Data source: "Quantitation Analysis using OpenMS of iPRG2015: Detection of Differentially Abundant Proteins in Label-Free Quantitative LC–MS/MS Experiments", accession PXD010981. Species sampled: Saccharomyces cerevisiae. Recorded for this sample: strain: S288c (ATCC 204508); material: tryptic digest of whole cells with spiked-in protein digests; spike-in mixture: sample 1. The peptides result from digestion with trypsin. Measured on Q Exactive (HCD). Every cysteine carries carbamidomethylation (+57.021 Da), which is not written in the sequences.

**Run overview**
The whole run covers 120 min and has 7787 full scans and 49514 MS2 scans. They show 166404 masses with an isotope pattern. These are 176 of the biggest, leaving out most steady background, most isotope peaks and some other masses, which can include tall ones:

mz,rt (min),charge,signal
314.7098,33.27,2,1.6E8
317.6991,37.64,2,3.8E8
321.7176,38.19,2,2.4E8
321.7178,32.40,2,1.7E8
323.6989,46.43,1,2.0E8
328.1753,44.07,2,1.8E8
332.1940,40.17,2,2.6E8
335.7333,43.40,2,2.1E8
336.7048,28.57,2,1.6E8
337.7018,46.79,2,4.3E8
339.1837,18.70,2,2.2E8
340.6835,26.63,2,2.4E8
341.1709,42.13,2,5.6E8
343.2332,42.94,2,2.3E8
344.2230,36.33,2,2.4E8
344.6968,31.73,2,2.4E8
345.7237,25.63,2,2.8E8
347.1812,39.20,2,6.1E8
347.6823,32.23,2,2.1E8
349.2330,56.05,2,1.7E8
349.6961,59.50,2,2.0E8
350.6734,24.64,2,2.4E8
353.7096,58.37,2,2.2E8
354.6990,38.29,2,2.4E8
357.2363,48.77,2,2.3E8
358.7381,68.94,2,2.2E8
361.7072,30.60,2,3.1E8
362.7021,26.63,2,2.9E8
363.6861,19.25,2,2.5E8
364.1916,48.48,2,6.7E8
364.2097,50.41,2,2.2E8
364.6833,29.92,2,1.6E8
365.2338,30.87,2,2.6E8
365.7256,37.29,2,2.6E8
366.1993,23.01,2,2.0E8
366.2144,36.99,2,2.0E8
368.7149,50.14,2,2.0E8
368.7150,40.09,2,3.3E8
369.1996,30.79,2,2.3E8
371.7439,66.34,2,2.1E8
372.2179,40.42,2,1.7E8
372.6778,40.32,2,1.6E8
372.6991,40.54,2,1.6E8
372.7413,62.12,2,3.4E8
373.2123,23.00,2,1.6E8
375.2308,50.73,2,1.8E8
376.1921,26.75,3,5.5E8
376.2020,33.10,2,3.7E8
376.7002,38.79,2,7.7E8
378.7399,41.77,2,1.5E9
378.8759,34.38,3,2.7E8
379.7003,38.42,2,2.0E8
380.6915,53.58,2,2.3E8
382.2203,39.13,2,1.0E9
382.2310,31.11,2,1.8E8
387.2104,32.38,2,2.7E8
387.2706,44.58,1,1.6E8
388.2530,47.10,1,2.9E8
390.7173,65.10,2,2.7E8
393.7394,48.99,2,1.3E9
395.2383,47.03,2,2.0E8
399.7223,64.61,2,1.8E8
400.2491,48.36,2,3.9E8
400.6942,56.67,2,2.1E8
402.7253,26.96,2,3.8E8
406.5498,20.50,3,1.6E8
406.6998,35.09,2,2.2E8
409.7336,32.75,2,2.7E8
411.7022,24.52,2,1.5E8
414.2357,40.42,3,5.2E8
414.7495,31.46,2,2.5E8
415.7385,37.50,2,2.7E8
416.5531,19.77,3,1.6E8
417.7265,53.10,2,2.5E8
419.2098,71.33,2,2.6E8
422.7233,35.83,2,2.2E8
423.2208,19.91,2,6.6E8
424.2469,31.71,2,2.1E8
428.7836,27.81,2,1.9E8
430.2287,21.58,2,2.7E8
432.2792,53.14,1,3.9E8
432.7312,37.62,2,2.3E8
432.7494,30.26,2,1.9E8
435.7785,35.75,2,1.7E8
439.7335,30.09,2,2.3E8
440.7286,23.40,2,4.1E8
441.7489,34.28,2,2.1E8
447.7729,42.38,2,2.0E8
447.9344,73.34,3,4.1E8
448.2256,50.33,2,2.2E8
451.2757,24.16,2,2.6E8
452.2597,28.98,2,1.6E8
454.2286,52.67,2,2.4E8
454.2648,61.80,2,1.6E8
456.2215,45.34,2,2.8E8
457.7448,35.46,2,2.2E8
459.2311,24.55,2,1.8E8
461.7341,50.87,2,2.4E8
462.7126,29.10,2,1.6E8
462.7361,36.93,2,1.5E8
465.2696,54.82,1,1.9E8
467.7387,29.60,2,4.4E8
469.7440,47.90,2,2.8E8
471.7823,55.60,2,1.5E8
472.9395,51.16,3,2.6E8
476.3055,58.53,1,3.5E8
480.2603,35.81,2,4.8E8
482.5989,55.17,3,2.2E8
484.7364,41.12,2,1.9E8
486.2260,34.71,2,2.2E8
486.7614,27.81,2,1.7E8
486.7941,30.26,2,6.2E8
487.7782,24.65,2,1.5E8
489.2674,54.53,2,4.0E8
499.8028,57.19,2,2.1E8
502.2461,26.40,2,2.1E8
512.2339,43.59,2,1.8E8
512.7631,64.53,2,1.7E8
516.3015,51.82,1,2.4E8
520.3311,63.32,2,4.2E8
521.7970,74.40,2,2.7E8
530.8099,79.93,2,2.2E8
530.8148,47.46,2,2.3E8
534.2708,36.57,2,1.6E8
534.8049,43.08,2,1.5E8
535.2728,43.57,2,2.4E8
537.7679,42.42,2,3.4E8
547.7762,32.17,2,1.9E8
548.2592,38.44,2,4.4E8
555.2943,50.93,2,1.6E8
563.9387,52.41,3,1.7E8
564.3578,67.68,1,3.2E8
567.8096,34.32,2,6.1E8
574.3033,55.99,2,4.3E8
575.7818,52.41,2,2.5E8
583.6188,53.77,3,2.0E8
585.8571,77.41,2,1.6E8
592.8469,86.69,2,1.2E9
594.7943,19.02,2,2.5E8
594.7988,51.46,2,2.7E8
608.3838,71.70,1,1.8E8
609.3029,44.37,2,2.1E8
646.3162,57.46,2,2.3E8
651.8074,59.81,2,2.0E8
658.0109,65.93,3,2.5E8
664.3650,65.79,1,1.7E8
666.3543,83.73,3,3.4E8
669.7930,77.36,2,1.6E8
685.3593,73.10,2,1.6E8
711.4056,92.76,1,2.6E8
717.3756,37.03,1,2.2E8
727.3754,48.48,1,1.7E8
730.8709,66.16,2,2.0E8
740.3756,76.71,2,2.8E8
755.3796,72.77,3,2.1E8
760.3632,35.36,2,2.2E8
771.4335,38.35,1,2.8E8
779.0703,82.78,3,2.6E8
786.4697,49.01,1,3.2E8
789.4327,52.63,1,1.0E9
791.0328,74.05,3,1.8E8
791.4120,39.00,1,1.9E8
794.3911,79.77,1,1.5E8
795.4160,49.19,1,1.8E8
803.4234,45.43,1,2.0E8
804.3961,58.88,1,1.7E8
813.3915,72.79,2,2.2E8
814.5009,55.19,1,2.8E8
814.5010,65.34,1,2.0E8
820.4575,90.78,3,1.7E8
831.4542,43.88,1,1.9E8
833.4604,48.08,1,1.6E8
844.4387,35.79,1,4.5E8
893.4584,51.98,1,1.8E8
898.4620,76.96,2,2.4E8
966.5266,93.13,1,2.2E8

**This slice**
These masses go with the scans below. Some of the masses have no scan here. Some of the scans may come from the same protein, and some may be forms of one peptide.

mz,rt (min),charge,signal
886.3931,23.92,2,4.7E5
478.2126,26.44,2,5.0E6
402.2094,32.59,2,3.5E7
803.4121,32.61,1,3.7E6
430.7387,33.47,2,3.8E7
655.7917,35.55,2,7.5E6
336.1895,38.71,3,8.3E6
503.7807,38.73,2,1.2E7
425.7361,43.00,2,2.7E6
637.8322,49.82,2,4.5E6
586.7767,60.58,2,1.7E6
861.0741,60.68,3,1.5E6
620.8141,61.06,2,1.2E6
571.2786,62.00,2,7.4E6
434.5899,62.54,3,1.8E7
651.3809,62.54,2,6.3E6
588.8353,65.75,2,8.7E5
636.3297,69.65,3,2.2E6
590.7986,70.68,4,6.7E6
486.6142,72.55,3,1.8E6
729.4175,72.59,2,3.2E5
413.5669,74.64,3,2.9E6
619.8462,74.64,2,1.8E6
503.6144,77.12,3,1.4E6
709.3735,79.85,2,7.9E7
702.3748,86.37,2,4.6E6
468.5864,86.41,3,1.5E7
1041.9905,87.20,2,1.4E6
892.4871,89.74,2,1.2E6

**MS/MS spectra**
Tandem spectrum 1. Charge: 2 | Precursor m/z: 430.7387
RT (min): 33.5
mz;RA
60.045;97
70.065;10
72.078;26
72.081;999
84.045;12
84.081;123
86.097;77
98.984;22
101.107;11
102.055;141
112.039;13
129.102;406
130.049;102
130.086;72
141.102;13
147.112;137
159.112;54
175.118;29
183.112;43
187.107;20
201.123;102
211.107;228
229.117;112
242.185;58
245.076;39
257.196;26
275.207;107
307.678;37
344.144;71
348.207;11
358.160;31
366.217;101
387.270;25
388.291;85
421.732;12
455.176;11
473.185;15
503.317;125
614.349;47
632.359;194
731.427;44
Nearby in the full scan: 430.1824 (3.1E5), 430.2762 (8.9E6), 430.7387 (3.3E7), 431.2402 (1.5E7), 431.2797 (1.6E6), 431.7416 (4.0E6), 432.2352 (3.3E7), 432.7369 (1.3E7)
Fragment matches: y1+ +K at 147.11, y2+ +K at 275.21, y3+ +I at 388.29, y4+ +D at 503.32, y5+ +E at 632.36, y6+ +V at 731.43, y6++ at 366.22, b1+ +(ac)-S at 130.05, b2+ +V at 229.12, b3+ +E at 358.16, b4+ +D at 473.19, y1-H2O+ at 129.10, y1-NH3+ at 130.09, y2-H2O+ at 257.20, y5-H2O+ at 614.35, y5-H2O++ at 307.68, b2-H2O+ at 211.11, b4-H2O+ at 455.18, a1+ at 102.06, a2+ at 201.12, precursor-H2O++ at 421.73, internal IK at 242.19, internal ED at 245.08, internal VED at 344.14, S immonium at 60.05, V immonium at 72.08, E-H2O immonium at 84.05, K-NH3 immonium at 84.08, L/I immonium at 86.10, K immonium at 101.11
Suggested sequence: (ac)-SVEDIKK (confidence 65%) or (ac)-SVEDLKK (confidence 35%)
The sequence fits with Ile and with Leu.

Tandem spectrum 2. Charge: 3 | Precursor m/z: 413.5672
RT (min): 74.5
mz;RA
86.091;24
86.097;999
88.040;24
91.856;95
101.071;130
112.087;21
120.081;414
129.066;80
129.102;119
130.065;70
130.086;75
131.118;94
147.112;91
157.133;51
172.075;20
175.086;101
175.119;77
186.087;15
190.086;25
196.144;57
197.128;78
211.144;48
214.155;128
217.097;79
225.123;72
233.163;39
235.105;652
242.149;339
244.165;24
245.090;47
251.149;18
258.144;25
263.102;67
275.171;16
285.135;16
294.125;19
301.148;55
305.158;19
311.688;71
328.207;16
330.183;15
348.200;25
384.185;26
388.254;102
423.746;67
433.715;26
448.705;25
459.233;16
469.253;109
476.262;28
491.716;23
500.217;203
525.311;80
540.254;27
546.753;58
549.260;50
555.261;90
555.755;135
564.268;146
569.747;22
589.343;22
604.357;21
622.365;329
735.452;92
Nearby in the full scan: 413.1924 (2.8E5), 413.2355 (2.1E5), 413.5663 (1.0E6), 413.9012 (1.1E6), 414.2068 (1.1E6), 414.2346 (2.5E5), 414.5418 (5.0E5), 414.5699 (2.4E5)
Fragment matches: y1+ +K at 147.11, y2+ +Q at 275.17, y3+ +L at 388.25, y4+ +H at 525.31, y5+ +P at 622.37, y5++ at 311.69, y6+ +I at 735.45, b2+ +DF at 263.10, y1-H2O+ at 129.10, y1-NH3+ at 130.09, y2-NH3+ at 258.14, y7-NH3++ at 423.75, b2-H2O+ at 245.09, a1+ at 88.04, a2+ at 235.11, internal IP at 211.14, internal IQ-CO at 214.16, internal IQ at 242.15, internal HL at 251.15, internal IPH at 348.20, internal QIPH at 476.26, L/I immonium at 86.10, Q immonium at 101.07, F immonium at 120.08
Suggested sequence: DFIQIPHLQK (confidence 99%)

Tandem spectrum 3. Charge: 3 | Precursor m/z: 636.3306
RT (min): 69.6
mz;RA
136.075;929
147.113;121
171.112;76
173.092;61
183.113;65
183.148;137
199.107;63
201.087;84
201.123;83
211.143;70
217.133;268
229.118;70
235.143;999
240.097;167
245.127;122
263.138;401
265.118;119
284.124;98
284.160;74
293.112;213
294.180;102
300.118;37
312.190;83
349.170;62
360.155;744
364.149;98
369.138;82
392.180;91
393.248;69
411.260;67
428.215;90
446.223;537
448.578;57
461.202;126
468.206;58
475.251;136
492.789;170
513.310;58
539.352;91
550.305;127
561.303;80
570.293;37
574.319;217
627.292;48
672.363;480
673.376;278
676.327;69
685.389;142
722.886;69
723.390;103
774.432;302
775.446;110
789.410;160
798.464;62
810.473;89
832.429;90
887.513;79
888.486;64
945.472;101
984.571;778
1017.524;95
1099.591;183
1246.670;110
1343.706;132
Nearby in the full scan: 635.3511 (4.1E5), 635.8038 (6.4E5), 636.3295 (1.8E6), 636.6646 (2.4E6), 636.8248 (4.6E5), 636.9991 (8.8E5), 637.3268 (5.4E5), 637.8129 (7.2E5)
Fragment matches: y1+ +K at 147.11, y3+ +SD at 349.17, y4+ +P at 446.22, y5+ +K at 574.32, y7+ +TV at 774.43, y8+ +I at 887.51, y9+ +P at 984.57, y9++ at 492.79, y10+ +D at 1099.59, y10++ at 550.31, y11+ +F at 1246.67, y12+ +P at 1343.71, y12++ at 672.36, y13++ +T at 722.89, b2+ +VY at 263.14, b3+ +E at 392.18, y4-H2O+ at 428.22, b2-H2O+ at 245.13, a2+ at 235.14, internal TP-CO at 171.11, internal AT at 173.09, internal TV-H2O at 183.11, internal PI-CO at 183.15, internal TP at 199.11, internal EA at 201.09, internal TV at 201.12, internal PI at 211.14, internal YE-CO at 265.12, internal YE at 293.11, internal PIT-H2O at 294.18, internal PSD at 300.12, internal PIT at 312.19, internal PFD at 360.16, internal YEA at 364.15, internal PITV at 411.26, internal TPFD at 461.20, internal PITVK at 539.35, internal PFDPI at 570.29, Y immonium at 136.08, y13++ isotope at 723.39
Suggested sequence: VYEATPFDPITVKPSDK (confidence 99%)

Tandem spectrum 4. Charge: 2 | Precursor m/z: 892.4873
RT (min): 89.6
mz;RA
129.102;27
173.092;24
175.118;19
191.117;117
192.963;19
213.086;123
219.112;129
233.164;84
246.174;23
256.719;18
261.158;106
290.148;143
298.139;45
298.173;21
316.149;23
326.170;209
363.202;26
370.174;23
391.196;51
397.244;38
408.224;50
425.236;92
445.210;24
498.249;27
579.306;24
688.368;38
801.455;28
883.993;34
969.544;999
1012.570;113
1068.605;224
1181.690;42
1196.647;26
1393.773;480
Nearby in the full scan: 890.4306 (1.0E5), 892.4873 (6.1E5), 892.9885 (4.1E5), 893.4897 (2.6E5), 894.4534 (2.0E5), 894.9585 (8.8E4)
Fragment matches: y1+ +R at 175.12, y6+ at 688.37, y7+ +L at 801.46, y9+ +PA at 969.54, y10+ +V at 1068.61, y11+ +I at 1181.69, y13+ +PD at 1393.77, b2+ +AF at 219.11, b3+ +A at 290.15, b4+ +T at 391.20, a2+ at 191.12, a4+ at 363.20, internal AT at 173.09, internal PD at 213.09, internal PDI at 326.17, internal PDIV at 425.24
Suggested sequence: AFATPDIVPALQSQVAR (confidence 99%)

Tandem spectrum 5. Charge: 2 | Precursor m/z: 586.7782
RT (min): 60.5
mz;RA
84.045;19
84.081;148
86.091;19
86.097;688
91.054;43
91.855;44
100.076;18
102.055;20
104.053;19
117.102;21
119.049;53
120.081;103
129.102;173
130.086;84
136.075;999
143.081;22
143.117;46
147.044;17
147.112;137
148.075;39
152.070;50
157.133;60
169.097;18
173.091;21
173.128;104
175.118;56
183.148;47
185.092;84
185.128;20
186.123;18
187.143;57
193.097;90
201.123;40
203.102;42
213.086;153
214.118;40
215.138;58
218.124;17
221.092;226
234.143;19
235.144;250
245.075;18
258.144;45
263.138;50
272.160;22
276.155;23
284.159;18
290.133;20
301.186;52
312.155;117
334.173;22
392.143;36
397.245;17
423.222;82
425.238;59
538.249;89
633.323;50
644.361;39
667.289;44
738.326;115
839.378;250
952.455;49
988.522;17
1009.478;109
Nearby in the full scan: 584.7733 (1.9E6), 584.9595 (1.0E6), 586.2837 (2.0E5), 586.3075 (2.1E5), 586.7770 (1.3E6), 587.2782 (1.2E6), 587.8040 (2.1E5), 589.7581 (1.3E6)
Fragment matches: y1+ +K at 147.11, y2+ +E at 276.16, y3+ +F at 423.22, y4+ +D at 538.25, y5+ +E at 667.29, y6+ +A at 738.33, y7+ +T at 839.38, y8+ +L at 952.46, y9+ +G at 1009.48, b2+ +YG at 221.09, b3+ +L at 334.17, y1-H2O+ at 129.10, y1-NH3+ at 130.09, y2-H2O+ at 258.14, a2+ at 193.10, internal TA at 173.09, internal LT-CO at 187.14, internal LT at 215.14, internal ED at 245.08, internal GLT at 272.16, internal EDF at 392.14, E-H2O immonium at 84.05, K-NH3 immonium at 84.08, L/I immonium at 86.10, E immonium at 102.06, F immonium at 120.08, Y immonium at 136.08
Suggested sequence: YGLTAEDFEK (confidence 99%)

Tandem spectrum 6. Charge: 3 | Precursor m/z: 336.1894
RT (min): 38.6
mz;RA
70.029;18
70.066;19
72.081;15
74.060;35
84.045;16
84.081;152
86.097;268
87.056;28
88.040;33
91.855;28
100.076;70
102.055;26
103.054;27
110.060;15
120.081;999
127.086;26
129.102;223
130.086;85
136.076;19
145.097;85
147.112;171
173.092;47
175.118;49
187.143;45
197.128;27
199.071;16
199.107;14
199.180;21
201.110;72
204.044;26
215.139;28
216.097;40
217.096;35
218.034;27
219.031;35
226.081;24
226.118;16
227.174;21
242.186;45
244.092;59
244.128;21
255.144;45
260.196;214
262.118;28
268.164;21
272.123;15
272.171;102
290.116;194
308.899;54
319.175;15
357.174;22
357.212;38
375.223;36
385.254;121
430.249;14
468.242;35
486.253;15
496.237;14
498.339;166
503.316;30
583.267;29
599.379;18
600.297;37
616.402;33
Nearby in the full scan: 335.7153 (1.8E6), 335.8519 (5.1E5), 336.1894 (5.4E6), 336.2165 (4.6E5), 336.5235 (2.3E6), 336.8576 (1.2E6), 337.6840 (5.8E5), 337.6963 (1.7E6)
Fragment matches: y1+ +K at 147.11, y1++ at 74.06, y2+ +I at 260.20, y3+ +D at 375.22, y4+ +K at 503.32, y5+ +I at 616.40, y7++ +NE at 430.25, b2+ +FN at 262.12, y1-H2O+ at 129.10, y1-NH3+ at 130.09, y2-H2O+ at 242.19, y3-H2O+ at 357.21, y5-NH3+ at 599.38, internal NE-CO at 216.10, internal NE-H2O at 226.08, internal NE at 244.09, internal KD at 244.13, internal NEI at 357.17, internal EIKD at 486.25, E-H2O immonium at 84.05, K-NH3 immonium at 84.08, L/I immonium at 86.10, N immonium at 87.06, D immonium at 88.04, E immonium at 102.06, F immonium at 120.08
Suggested sequence: FNEIKDIK (confidence 99%)

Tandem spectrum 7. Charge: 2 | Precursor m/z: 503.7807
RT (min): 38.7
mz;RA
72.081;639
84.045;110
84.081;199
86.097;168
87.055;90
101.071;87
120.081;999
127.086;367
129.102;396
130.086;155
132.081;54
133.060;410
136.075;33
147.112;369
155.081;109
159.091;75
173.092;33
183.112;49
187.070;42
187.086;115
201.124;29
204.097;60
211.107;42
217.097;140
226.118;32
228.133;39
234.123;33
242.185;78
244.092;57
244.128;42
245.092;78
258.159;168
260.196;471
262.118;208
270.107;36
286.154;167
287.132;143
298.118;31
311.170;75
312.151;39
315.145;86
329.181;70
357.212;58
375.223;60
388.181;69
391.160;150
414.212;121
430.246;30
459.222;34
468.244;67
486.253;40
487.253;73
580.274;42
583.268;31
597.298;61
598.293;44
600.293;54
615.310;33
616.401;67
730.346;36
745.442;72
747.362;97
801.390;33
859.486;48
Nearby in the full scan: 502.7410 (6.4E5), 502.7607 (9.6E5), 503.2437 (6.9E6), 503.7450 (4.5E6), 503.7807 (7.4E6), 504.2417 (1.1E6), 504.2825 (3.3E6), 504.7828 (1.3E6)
The same neutral mass as scan 6, at another charge and at about the same time. Recurring here: scan 6's b2+, y1+, y2+, y3+, y5+ and y7++.
Fragment matches: y1+ +K at 147.11, y2+ +I at 260.20, y3+ +D at 375.22, y5+ +IK at 616.40, y6+ +E at 745.44, y7+ +N at 859.49, y7++ at 430.25, b2+ +FN at 262.12, b3+ +E at 391.16, b6+ +IKD at 747.36, y1-H2O+ at 129.10, y1-NH3+ at 130.09, y2-H2O+ at 242.19, y3-H2O+ at 357.21, b2-NH3+ at 245.09, b5-NH3+ at 615.31, a2+ at 234.12, internal EIKD at 486.25, E-H2O immonium at 84.05, K-NH3 immonium at 84.08, L/I immonium at 86.10, N immonium at 87.06, F immonium at 120.08
Suggested sequence: FNEIKDIK (confidence 99%)

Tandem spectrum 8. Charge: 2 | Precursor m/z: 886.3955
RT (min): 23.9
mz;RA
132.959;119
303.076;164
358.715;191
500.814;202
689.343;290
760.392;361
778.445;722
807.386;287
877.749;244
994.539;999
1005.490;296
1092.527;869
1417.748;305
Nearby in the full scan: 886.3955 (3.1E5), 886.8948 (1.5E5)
Fragment matches: y7+ at 760.39, y10+ +SGT at 1005.49, y11+ +S at 1092.53
Suggested sequence: SSNNNYSSGTATNNVNK (confidence 60%) or none of these (confidence 40%)

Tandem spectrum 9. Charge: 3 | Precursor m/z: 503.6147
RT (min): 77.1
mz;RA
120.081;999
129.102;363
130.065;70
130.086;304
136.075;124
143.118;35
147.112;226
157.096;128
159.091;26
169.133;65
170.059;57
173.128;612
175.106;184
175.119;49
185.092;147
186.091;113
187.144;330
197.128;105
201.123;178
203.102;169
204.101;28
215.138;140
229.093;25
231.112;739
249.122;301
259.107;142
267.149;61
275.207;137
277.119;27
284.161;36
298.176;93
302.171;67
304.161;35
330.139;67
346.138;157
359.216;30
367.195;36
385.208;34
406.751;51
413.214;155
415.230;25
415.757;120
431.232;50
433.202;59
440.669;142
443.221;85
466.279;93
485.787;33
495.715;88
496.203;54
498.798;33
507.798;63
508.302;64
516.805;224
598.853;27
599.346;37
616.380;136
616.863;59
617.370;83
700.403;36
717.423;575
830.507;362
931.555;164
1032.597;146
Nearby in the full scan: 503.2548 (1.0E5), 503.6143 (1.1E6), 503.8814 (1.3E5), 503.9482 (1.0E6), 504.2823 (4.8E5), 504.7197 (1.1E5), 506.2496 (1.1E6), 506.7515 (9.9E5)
Fragment matches: y1+ +K at 147.11, y2+ +K at 275.21, y5+ +NNI at 616.38, y6+ +T at 717.42, y6++ at 359.22, y7+ +L at 830.51, y7++ at 415.76, y8+ +T at 931.56, y8++ at 466.28, y9+ +T at 1032.60, y9++ at 516.81, y11++ +SL at 616.86, b2+ +EF at 277.12, y1-H2O+ at 129.10, y1-NH3+ at 130.09, y5-NH3+ at 599.35, y6-NH3+ at 700.40, y7-H2O++ at 406.75, y9-H2O++ at 507.80, b2-H2O+ at 259.11, b3-H2O+ at 346.14, a2+ at 249.12, internal SL-CO at 173.13, internal TT-CO at 175.11, internal TT-H2O at 185.09, internal LT-CO at 187.14, internal LT-H2O at 197.13, internal SL at 201.12, internal TT at 203.10, internal LT at 215.14, internal NN at 229.09, internal SLT-H2O at 284.16, internal SLT at 302.17, internal TNN at 330.14, internal LTNN at 443.22, F immonium at 120.08, y9-H2O++ isotope at 508.30, y11++ isotope at 617.37
Suggested sequence: EFSLTTLTNNIKK (confidence 99%)

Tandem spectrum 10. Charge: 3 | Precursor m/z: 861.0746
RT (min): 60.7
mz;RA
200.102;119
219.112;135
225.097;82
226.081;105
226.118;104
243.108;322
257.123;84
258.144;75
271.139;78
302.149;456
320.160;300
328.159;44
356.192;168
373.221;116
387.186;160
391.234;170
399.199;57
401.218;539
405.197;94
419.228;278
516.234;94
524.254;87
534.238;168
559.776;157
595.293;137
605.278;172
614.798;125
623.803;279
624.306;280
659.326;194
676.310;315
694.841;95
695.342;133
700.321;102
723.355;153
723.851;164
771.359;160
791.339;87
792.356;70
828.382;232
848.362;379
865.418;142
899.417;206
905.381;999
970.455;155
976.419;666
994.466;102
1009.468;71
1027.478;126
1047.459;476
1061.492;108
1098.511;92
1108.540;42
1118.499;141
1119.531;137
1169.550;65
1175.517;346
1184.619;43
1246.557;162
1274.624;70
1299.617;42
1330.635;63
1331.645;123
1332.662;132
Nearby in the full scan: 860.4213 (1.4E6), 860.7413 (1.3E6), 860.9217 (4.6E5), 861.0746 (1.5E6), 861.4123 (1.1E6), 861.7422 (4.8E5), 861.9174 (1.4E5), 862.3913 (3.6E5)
Fragment matches: nothing assigned
Suggested sequence: no confident match

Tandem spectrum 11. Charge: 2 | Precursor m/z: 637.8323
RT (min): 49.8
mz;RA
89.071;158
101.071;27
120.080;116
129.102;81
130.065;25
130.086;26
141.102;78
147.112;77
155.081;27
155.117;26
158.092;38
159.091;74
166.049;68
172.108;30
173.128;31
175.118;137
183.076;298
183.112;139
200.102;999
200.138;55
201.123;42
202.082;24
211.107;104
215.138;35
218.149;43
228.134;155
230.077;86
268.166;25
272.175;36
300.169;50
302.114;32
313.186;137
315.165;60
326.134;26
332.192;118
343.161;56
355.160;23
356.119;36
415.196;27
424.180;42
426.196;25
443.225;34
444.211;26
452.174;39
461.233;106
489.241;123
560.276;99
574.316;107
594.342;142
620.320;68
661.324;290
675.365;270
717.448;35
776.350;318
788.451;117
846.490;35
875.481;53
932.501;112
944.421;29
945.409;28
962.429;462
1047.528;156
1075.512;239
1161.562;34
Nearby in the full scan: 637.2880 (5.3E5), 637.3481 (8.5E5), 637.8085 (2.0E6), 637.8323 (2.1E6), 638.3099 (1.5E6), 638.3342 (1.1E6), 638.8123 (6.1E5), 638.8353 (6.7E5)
Fragment matches: y1+ +K at 147.11, y2+ +A at 218.15, y3+ +N at 332.19, y4+ +E at 461.23, y5+ +L at 574.32, y6+ +T at 675.37, y7+ +I at 788.45, y8+ +S at 875.48, y9+ +G at 932.50, y10+ +D at 1047.53, y11+ +N at 1161.56, b2+ +LN at 228.13, b3+ +D at 343.16, y1-H2O+ at 129.10, y1-NH3+ at 130.09, y2-NH3+ at 201.12, y4-H2O+ at 443.23, y4-NH3+ at 444.21, b2-NH3+ at 211.11, b3-NH3+ at 326.13, a2+ at 200.14, a3+ at 315.17
Suggested sequence: LNDGSITLENAK (confidence 99%)

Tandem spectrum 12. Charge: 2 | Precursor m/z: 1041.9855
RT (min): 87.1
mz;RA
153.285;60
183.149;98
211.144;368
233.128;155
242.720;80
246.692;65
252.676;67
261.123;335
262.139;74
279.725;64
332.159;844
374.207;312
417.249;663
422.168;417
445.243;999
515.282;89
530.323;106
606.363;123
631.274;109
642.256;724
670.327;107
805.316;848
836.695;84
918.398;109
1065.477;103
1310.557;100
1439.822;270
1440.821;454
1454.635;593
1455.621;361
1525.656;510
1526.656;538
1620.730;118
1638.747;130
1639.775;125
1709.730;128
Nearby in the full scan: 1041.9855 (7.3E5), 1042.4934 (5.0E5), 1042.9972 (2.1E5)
Fragment matches: y2+ +DK at 262.14, y3+ +C at 422.17, y5+ +GY at 642.26, y6+ +Y at 805.32, y7+ +I at 918.40, y8+ +F at 1065.48, y11+ +GST at 1310.56, y13+ +GS at 1454.64, y14+ +A at 1525.66, y15+ +I at 1638.75, b2+ +LP at 211.14, b3+ +Y at 374.21, b4+ +A at 445.24, y15-H2O+ at 1620.73, a2+ at 183.15, a4+ at 417.25, internal PY-CO at 233.13, internal PY at 261.12, internal PYA at 332.16, y14+ isotope at 1526.66
Suggested sequence: LPYAIAGSGSTFIYGYCDK (confidence 90%)

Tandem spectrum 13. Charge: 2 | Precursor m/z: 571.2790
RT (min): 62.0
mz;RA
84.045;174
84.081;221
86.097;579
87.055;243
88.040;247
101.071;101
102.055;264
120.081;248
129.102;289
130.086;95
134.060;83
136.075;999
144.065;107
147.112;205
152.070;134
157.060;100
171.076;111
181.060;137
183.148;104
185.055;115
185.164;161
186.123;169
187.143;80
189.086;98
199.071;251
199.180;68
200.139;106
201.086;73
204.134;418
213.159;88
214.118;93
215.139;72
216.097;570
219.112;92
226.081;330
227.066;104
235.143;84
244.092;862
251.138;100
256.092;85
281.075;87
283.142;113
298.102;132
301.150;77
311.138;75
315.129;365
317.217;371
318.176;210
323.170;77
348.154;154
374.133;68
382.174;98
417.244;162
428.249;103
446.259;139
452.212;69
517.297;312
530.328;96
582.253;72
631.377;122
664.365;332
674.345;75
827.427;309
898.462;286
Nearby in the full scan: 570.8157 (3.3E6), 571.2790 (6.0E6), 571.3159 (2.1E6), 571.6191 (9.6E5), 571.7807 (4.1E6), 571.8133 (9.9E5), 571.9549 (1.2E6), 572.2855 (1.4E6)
Fragment matches: y1+ +K at 147.11, y2+ +G at 204.13, y3+ +L at 317.22, y4+ +E at 446.26, y5+ +A at 517.30, y6+ +F at 664.37, y7+ +Y at 827.43, y8+ +A at 898.46, b2+ +NE at 244.09, b3+ +A at 315.13, y1-H2O+ at 129.10, y1-NH3+ at 130.09, y2-H2O+ at 186.12, y4-H2O+ at 428.25, b2-H2O+ at 226.08, b2-NH3+ at 227.07, b3-NH3+ at 298.10, a1+ at 87.06, a2+ at 216.10, internal EA at 201.09, internal FA at 219.11, internal YF-CO at 283.14, internal YF at 311.14, internal FAE at 348.15, internal AYF at 382.17, E-H2O immonium at 84.05, K-NH3 immonium at 84.08, L/I immonium at 86.10, E immonium at 102.06, F immonium at 120.08, Y immonium at 136.08
Suggested sequence: NEAYFAELGK (confidence 99%)

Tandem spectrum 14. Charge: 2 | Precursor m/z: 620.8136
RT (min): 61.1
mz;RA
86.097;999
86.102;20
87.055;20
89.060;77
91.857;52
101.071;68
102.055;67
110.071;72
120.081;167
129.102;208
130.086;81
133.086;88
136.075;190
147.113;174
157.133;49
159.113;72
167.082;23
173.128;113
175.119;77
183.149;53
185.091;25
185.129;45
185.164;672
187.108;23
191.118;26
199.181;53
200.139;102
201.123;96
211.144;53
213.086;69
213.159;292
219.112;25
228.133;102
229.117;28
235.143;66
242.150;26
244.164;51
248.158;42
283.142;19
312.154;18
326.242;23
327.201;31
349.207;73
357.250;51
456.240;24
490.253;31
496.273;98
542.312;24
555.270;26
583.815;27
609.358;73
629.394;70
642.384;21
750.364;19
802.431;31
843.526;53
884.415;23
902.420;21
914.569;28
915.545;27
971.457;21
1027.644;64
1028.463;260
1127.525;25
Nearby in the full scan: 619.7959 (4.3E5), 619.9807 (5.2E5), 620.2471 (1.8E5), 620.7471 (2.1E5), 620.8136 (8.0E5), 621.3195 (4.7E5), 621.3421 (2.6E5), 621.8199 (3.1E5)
Fragment matches: y1+ +K at 147.11, y2+ +T at 248.16, y3+ +T at 349.21, y4+ +F at 496.27, y5+ +I at 609.36, y7+ +CD at 884.42, y8+ +S at 971.46, y9+ +G at 1028.46, y10+ +V at 1127.53, b2+ +IV at 213.16, y1-H2O+ at 129.10, y1-NH3+ at 130.09, y10-H2O++ at 555.27, a2+ at 185.16, internal DI-CO at 201.12, internal DI at 229.12, L/I immonium at 86.10, F immonium at 120.08
Suggested sequence: IVGSCDIFTTK (confidence 99%)

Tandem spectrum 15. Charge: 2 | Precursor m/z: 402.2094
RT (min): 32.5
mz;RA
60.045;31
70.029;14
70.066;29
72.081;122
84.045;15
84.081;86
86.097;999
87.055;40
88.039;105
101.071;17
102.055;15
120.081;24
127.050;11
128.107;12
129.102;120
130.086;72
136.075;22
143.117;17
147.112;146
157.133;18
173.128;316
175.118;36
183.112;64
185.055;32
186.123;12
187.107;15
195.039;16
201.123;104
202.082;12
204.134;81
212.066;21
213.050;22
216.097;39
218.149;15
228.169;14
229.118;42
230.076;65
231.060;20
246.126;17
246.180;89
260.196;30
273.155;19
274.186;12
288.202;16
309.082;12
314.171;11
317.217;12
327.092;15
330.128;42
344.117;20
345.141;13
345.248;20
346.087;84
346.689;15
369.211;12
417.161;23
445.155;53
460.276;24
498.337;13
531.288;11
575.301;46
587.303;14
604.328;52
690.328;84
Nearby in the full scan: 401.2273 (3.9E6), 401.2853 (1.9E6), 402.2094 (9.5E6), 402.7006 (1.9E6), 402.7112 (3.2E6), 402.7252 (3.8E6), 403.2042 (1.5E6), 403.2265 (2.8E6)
Fragment matches: y1+ +K at 147.11, y2+ +V at 246.18, y3+ +V at 345.25, y4+ +D at 460.28, y5+ +D at 575.30, y6+ +D at 690.33, b2+ +LD at 229.12, y1-H2O+ at 129.10, y1-NH3+ at 130.09, y2-H2O+ at 228.17, a2+ at 201.12, internal DD at 231.06, internal DVV at 314.17, internal DDV at 330.13, internal DDD at 346.09, internal DDDV at 445.16, V immonium at 72.08, K-NH3 immonium at 84.08, L/I immonium at 86.10, D immonium at 88.04
Suggested sequence: LDDDVVK (confidence 99%)

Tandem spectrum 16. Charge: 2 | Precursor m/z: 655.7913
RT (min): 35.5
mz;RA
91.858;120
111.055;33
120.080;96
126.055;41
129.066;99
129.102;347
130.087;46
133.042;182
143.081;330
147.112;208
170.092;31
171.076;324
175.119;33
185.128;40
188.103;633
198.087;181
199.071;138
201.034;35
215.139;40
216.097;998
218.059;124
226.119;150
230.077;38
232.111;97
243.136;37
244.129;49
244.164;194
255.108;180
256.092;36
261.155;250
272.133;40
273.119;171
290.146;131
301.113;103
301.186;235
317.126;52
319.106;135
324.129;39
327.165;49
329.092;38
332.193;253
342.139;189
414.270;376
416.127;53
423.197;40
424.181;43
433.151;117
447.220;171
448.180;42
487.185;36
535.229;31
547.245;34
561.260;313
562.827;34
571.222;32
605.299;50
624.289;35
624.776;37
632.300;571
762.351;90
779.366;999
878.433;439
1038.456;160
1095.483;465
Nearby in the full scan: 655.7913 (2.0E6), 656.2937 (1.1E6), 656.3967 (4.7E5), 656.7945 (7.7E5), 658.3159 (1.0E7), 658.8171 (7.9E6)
Fragment matches: y1+ +K at 147.11, y2+ +N at 261.16, y3+ +A at 332.19, y4+ +D at 447.22, y5+ +N at 561.26, y6+ +A at 632.30, y7+ +F at 779.37, y8+ +V at 878.43, y9+ +C at 1038.46, y10+ +G at 1095.48, b2+ +NT at 216.10, b3+ +G at 273.12, b4+ +C at 433.15, y1-H2O+ at 129.10, y1-NH3+ at 130.09, y2-NH3+ at 244.13, b2-H2O+ at 198.09, b2-NH3+ at 199.07, b3-H2O+ at 255.11, b3-NH3+ at 256.09, b4-NH3+ at 416.13, a2+ at 188.10, internal GC at 218.06, internal ND at 230.08, internal AND at 301.11, internal GCV at 317.13, internal TGC at 319.11, internal FAND at 448.18, F immonium at 120.08, C(cam) immonium at 133.04
Suggested sequence: NTGCVFANDANK (confidence 99%)

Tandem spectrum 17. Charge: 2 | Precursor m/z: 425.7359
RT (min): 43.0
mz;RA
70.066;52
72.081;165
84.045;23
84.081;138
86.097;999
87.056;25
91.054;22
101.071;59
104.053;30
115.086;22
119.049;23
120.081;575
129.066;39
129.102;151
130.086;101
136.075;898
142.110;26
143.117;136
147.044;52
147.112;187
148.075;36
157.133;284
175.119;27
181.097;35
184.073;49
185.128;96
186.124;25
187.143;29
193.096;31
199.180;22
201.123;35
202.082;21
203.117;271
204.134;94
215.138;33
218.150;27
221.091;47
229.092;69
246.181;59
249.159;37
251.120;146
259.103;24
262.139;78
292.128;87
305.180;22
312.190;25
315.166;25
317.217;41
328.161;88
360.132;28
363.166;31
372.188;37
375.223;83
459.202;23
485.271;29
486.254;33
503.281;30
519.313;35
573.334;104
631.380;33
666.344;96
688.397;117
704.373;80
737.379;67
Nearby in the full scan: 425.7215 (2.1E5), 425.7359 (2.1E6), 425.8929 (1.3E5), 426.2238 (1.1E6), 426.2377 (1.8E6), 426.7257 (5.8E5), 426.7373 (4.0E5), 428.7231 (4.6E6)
Fragment matches: y1+ +K at 147.11, y2+ +D at 262.14, y3+ +L at 375.22, y4+ +Q at 503.28, y5+ +Y at 666.34, y6+ +A at 737.38, b2+ +LA at 185.13, y1-H2O+ at 129.10, y1-NH3+ at 130.09, y4-H2O+ at 485.27, y4-NH3+ at 486.25, a2+ at 157.13, internal YQ at 292.13, internal AYQ at 363.17, Q-NH3 immonium at 84.05, K-NH3 immonium at 84.08, L/I immonium at 86.10, Q immonium at 101.07, Y immonium at 136.08
Suggested sequence: LAYQLDK (confidence 99%)

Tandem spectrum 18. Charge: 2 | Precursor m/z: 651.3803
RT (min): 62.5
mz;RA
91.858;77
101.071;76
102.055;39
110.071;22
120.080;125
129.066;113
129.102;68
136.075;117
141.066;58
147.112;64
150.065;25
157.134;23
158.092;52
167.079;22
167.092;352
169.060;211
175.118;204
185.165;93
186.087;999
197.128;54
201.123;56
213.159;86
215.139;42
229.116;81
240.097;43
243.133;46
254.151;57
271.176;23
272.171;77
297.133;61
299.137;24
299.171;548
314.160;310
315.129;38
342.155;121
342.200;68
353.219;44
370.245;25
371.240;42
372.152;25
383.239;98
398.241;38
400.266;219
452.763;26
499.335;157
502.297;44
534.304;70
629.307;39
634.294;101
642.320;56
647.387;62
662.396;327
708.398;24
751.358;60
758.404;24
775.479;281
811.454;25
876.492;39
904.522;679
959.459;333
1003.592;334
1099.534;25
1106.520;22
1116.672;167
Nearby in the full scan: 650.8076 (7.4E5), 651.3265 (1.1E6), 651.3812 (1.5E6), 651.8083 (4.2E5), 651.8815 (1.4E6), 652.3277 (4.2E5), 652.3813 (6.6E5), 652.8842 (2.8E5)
Fragment matches: y1+ +K at 147.11, y3+ +PR at 400.27, y4+ +V at 499.34, y5+ +Y at 662.40, y6+ +L at 775.48, y7+ +E at 904.52, y7++ at 452.76, y8+ +V at 1003.59, y8++ at 502.30, y9+ +L at 1116.67, b2+ +GQ at 186.09, b3+ +L at 299.17, b4+ +V at 398.24, y1-H2O+ at 129.10, y3-NH3+ at 383.24, b2-NH3+ at 169.06, a2+ at 158.09, a3+ at 271.18, a4+ at 370.25, internal LV-CO at 185.17, internal VP at 197.13, internal VE-CO at 201.12, internal LV at 213.16, internal EL-CO at 215.14, internal VE at 229.12, internal EL at 243.13, internal LVE at 342.20, Q immonium at 101.07, E immonium at 102.06, Y immonium at 136.08
Suggested sequence: GQLVELYVPRK (confidence 99%)

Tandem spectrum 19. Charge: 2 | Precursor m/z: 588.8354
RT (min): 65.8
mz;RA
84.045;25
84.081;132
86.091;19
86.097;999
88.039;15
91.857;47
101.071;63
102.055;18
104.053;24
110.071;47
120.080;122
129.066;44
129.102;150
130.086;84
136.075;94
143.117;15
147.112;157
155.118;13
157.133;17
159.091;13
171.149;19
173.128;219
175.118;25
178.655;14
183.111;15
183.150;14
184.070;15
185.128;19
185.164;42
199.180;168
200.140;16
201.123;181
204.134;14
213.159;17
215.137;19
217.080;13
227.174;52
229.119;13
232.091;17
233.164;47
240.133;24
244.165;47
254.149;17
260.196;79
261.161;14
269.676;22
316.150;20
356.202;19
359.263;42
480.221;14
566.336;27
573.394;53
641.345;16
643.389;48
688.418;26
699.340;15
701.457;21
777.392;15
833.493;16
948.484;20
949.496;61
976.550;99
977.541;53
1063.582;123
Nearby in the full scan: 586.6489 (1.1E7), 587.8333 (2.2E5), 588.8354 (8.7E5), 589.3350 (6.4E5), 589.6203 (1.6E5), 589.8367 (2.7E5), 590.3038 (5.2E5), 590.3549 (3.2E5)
Fragment matches: y1+ +K at 147.11, y2+ +L at 260.20, y3+ +V at 359.26, y5+ +TL at 573.39, y6+ +Q at 701.46, y9+ +GSM at 976.55, y10+ +S at 1063.58, b2+ +IS at 201.12, y1-H2O+ at 129.10, y1-NH3+ at 130.09, b2-H2O+ at 183.11, b3-H2O+ at 240.13, a2+ at 173.13, internal LV-CO at 185.16, internal LV at 213.16, internal TL at 215.14, internal SGS at 232.09, Q-NH3 immonium at 84.05, K-NH3 immonium at 84.08, L/I immonium at 86.10, Q immonium at 101.07, M immonium at 104.05
Suggested sequence: ISGSMQTLVLK (confidence 99%)

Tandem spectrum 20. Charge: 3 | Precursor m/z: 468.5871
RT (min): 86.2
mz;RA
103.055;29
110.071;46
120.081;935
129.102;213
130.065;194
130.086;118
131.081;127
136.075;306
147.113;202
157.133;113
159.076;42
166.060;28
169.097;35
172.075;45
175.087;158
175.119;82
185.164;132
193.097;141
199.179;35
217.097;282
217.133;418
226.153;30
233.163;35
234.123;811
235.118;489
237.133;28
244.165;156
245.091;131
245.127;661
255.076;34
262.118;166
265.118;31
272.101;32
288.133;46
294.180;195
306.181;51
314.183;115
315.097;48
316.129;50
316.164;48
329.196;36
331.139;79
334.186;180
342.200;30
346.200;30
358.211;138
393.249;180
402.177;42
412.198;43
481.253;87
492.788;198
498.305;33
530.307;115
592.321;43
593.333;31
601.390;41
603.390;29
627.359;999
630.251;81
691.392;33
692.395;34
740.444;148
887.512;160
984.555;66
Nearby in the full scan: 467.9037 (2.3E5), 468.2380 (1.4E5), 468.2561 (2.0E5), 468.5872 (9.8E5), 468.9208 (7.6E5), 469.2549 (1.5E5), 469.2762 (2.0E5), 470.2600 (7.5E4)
Fragment matches: y1+ +K at 147.11, y2+ +F at 294.18, y3+ +V at 393.25, y4+ +H at 530.31, y5+ +P at 627.36, y5++ at 314.18, y6+ +I at 740.44, y7+ +F at 887.51, y8+ +P at 984.56, y8++ at 492.79, b2+ +NF at 262.12, y1-H2O+ at 129.10, y1-NH3+ at 130.09, b2-NH3+ at 245.09, b3-H2O+ at 331.14, b4-H2O+ at 402.18, a2+ at 234.12, internal SA-CO at 131.08, internal SA at 159.08, internal AP at 169.10, internal PF-CO at 217.13, internal PH at 235.12, internal HV at 237.13, internal PF at 245.13, internal APF at 316.16, internal PHV at 334.19, internal PFI at 358.21, internal PHVF at 481.25, internal PFIPH at 592.32, internal PFIPHV at 691.39, H immonium at 110.07, F immonium at 120.08
Suggested sequence: NFSAPFIPHVFK (confidence 99%)

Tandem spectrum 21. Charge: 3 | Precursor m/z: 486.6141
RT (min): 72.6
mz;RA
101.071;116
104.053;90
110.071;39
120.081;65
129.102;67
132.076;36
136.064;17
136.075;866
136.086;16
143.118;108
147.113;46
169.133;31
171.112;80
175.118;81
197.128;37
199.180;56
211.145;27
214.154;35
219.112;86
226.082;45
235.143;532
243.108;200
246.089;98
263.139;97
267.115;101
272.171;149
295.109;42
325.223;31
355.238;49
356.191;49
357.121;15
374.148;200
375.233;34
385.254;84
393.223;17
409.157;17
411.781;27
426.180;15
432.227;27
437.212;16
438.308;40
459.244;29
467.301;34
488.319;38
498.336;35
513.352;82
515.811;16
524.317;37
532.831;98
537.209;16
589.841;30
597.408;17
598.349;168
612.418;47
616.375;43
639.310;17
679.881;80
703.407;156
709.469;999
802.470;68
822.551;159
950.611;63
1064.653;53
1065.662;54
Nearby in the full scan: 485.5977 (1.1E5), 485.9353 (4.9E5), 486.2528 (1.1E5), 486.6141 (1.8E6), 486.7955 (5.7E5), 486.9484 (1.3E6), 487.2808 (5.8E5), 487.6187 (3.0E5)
Fragment matches: y1+ +R at 175.12, y2+ +P at 272.17, y3+ +L at 385.25, y4+ +K at 513.35, y5+ +V at 612.42, y6+ +P at 709.47, y6++ at 355.24, y7+ +L at 822.55, y7++ at 411.78, y8+ +Q at 950.61, y9+ +N at 1064.65, y9++ at 532.83, y10++ +M at 598.35, y11++ +Y at 679.88, b2+ +VY at 263.14, y8-NH3++ at 467.30, y9-NH3++ at 524.32, y10-NH3++ at 589.84, a2+ at 235.14, internal PV-CO at 169.13, internal PV at 197.13, internal LP at 211.15, internal NQ at 243.11, internal MN at 246.09, internal YM-CO at 267.12, internal YM at 295.11, internal PVK at 325.22, internal NQL at 356.19, internal MNQ at 374.15, internal LPVK at 438.31, internal YMNQ at 537.21, Q immonium at 101.07, M immonium at 104.05, Y immonium at 136.08, y9+ isotope at 1065.66
Suggested sequence: VYMNQLPVKLPR (confidence 99%)

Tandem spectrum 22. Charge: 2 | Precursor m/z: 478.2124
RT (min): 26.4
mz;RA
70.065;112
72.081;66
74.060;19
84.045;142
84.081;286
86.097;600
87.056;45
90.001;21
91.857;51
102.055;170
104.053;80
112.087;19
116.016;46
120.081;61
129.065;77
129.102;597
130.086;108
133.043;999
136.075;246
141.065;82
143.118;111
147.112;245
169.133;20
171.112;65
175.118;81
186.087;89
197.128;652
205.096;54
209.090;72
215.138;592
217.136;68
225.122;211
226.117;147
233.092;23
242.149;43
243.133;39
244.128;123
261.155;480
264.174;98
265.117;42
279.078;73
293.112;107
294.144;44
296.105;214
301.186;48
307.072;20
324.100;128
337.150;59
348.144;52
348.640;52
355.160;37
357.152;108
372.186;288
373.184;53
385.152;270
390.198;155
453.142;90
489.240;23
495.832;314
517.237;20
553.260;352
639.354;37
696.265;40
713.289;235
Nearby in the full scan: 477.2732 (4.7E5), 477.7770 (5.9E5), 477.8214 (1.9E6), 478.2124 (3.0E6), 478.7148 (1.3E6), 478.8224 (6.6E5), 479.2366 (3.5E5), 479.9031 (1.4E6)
Fragment matches: y1+ +K at 147.11, y2+ +N at 261.16, y3+ +E at 390.20, y4+ +Y at 553.26, y5+ +C at 713.29, y5++ at 357.15, b2+ +EL at 243.13, y1-H2O+ at 129.10, y1-NH3+ at 130.09, y2-NH3+ at 244.13, y3-H2O+ at 372.19, y5-NH3+ at 696.27, y5-H2O++ at 348.14, y5-NH3++ at 348.64, b2-H2O+ at 225.12, b3-H2O+ at 385.15, a1+ at 102.06, a2+ at 215.14, internal YE-CO at 265.12, internal YE at 293.11, internal CY-CO at 296.11, internal CY at 324.10, internal CYE at 453.14, E-H2O immonium at 84.05, K-NH3 immonium at 84.08, L/I immonium at 86.10, N immonium at 87.06, C(cam) immonium at 133.04, Y immonium at 136.08
Suggested sequence: ELCYENK (confidence 99%)

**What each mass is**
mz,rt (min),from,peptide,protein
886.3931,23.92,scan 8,SSNNNYSSGTATNNVNK (uncertain),"MAF1, if the peptide is right"
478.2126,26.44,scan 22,ELCYENK,PRE3
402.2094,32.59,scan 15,LDDDVVK,GRS1
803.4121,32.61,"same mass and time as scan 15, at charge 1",LDDDVVK,GRS1
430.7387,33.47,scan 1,(ac)-SVEDIKK (I or L uncertain),GRS1 (or a close relative)
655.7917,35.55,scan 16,NTGCVFANDANK,NOP2
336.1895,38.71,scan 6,FNEIKDIK,GRS1
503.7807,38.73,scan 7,FNEIKDIK,GRS1
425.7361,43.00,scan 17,LAYQLDK,LCP5
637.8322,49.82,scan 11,LNDGSITLENAK,DRE2
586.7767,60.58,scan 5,YGLTAEDFEK,ABF1
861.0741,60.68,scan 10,unknown,-
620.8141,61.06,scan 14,IVGSCDIFTTK,MAF1
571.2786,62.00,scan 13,NEAYFAELGK,GCS1
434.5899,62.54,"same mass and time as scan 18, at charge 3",GQLVELYVPRK,RPS21A (or a close relative)
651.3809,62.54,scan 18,GQLVELYVPRK,RPS21A (or a close relative)
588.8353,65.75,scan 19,ISGSMQTLVLK,RCM1
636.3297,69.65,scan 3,VYEATPFDPITVKPSDK,RPD3
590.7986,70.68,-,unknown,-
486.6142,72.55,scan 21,VYMNQLPVKLPR,CIC1
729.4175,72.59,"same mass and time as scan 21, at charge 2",VYMNQLPVKLPR,CIC1
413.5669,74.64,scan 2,DFIQIPHLQK,NOP2
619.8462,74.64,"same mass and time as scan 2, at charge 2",DFIQIPHLQK,NOP2
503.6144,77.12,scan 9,EFSLTTLTNNIKK,CIC1
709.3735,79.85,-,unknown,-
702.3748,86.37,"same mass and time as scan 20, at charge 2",NFSAPFIPHVFK,ADO1
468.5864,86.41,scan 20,NFSAPFIPHVFK,ADO1
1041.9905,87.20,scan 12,LPYAIAGSGSTFIYGYCDK,PRE3
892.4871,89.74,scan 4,AFATPDIVPALQSQVAR,MRPL1

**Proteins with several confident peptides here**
- Scans 1, 6, 7 and 15: 3 peptides of Glycine--tRNA ligase 1, mitochondrial (GRS1, P38088). These scans cover residues 25-31, 183-189 and 317-324 of its 690 residues. 1 of the peptides could also come from a close relative.
- Scans 2 and 16: 2 peptides of 25S rRNA (cytosine(2870)-C(5))-methyltransferase (NOP2, P40991). These scans cover residues 369-380 and 444-453 of its 618 residues.
- Scans 9 and 21: 2 peptides of Proteasome-interacting protein CIC1 (CIC1, P38779). These scans cover residues 216-240 of its 376 residues.
- Scans 12 and 22: 2 peptides of Proteasome subunit beta type-1 (PRE3, P38624). These scans cover residues 103-109 and 141-159 of its 215 residues.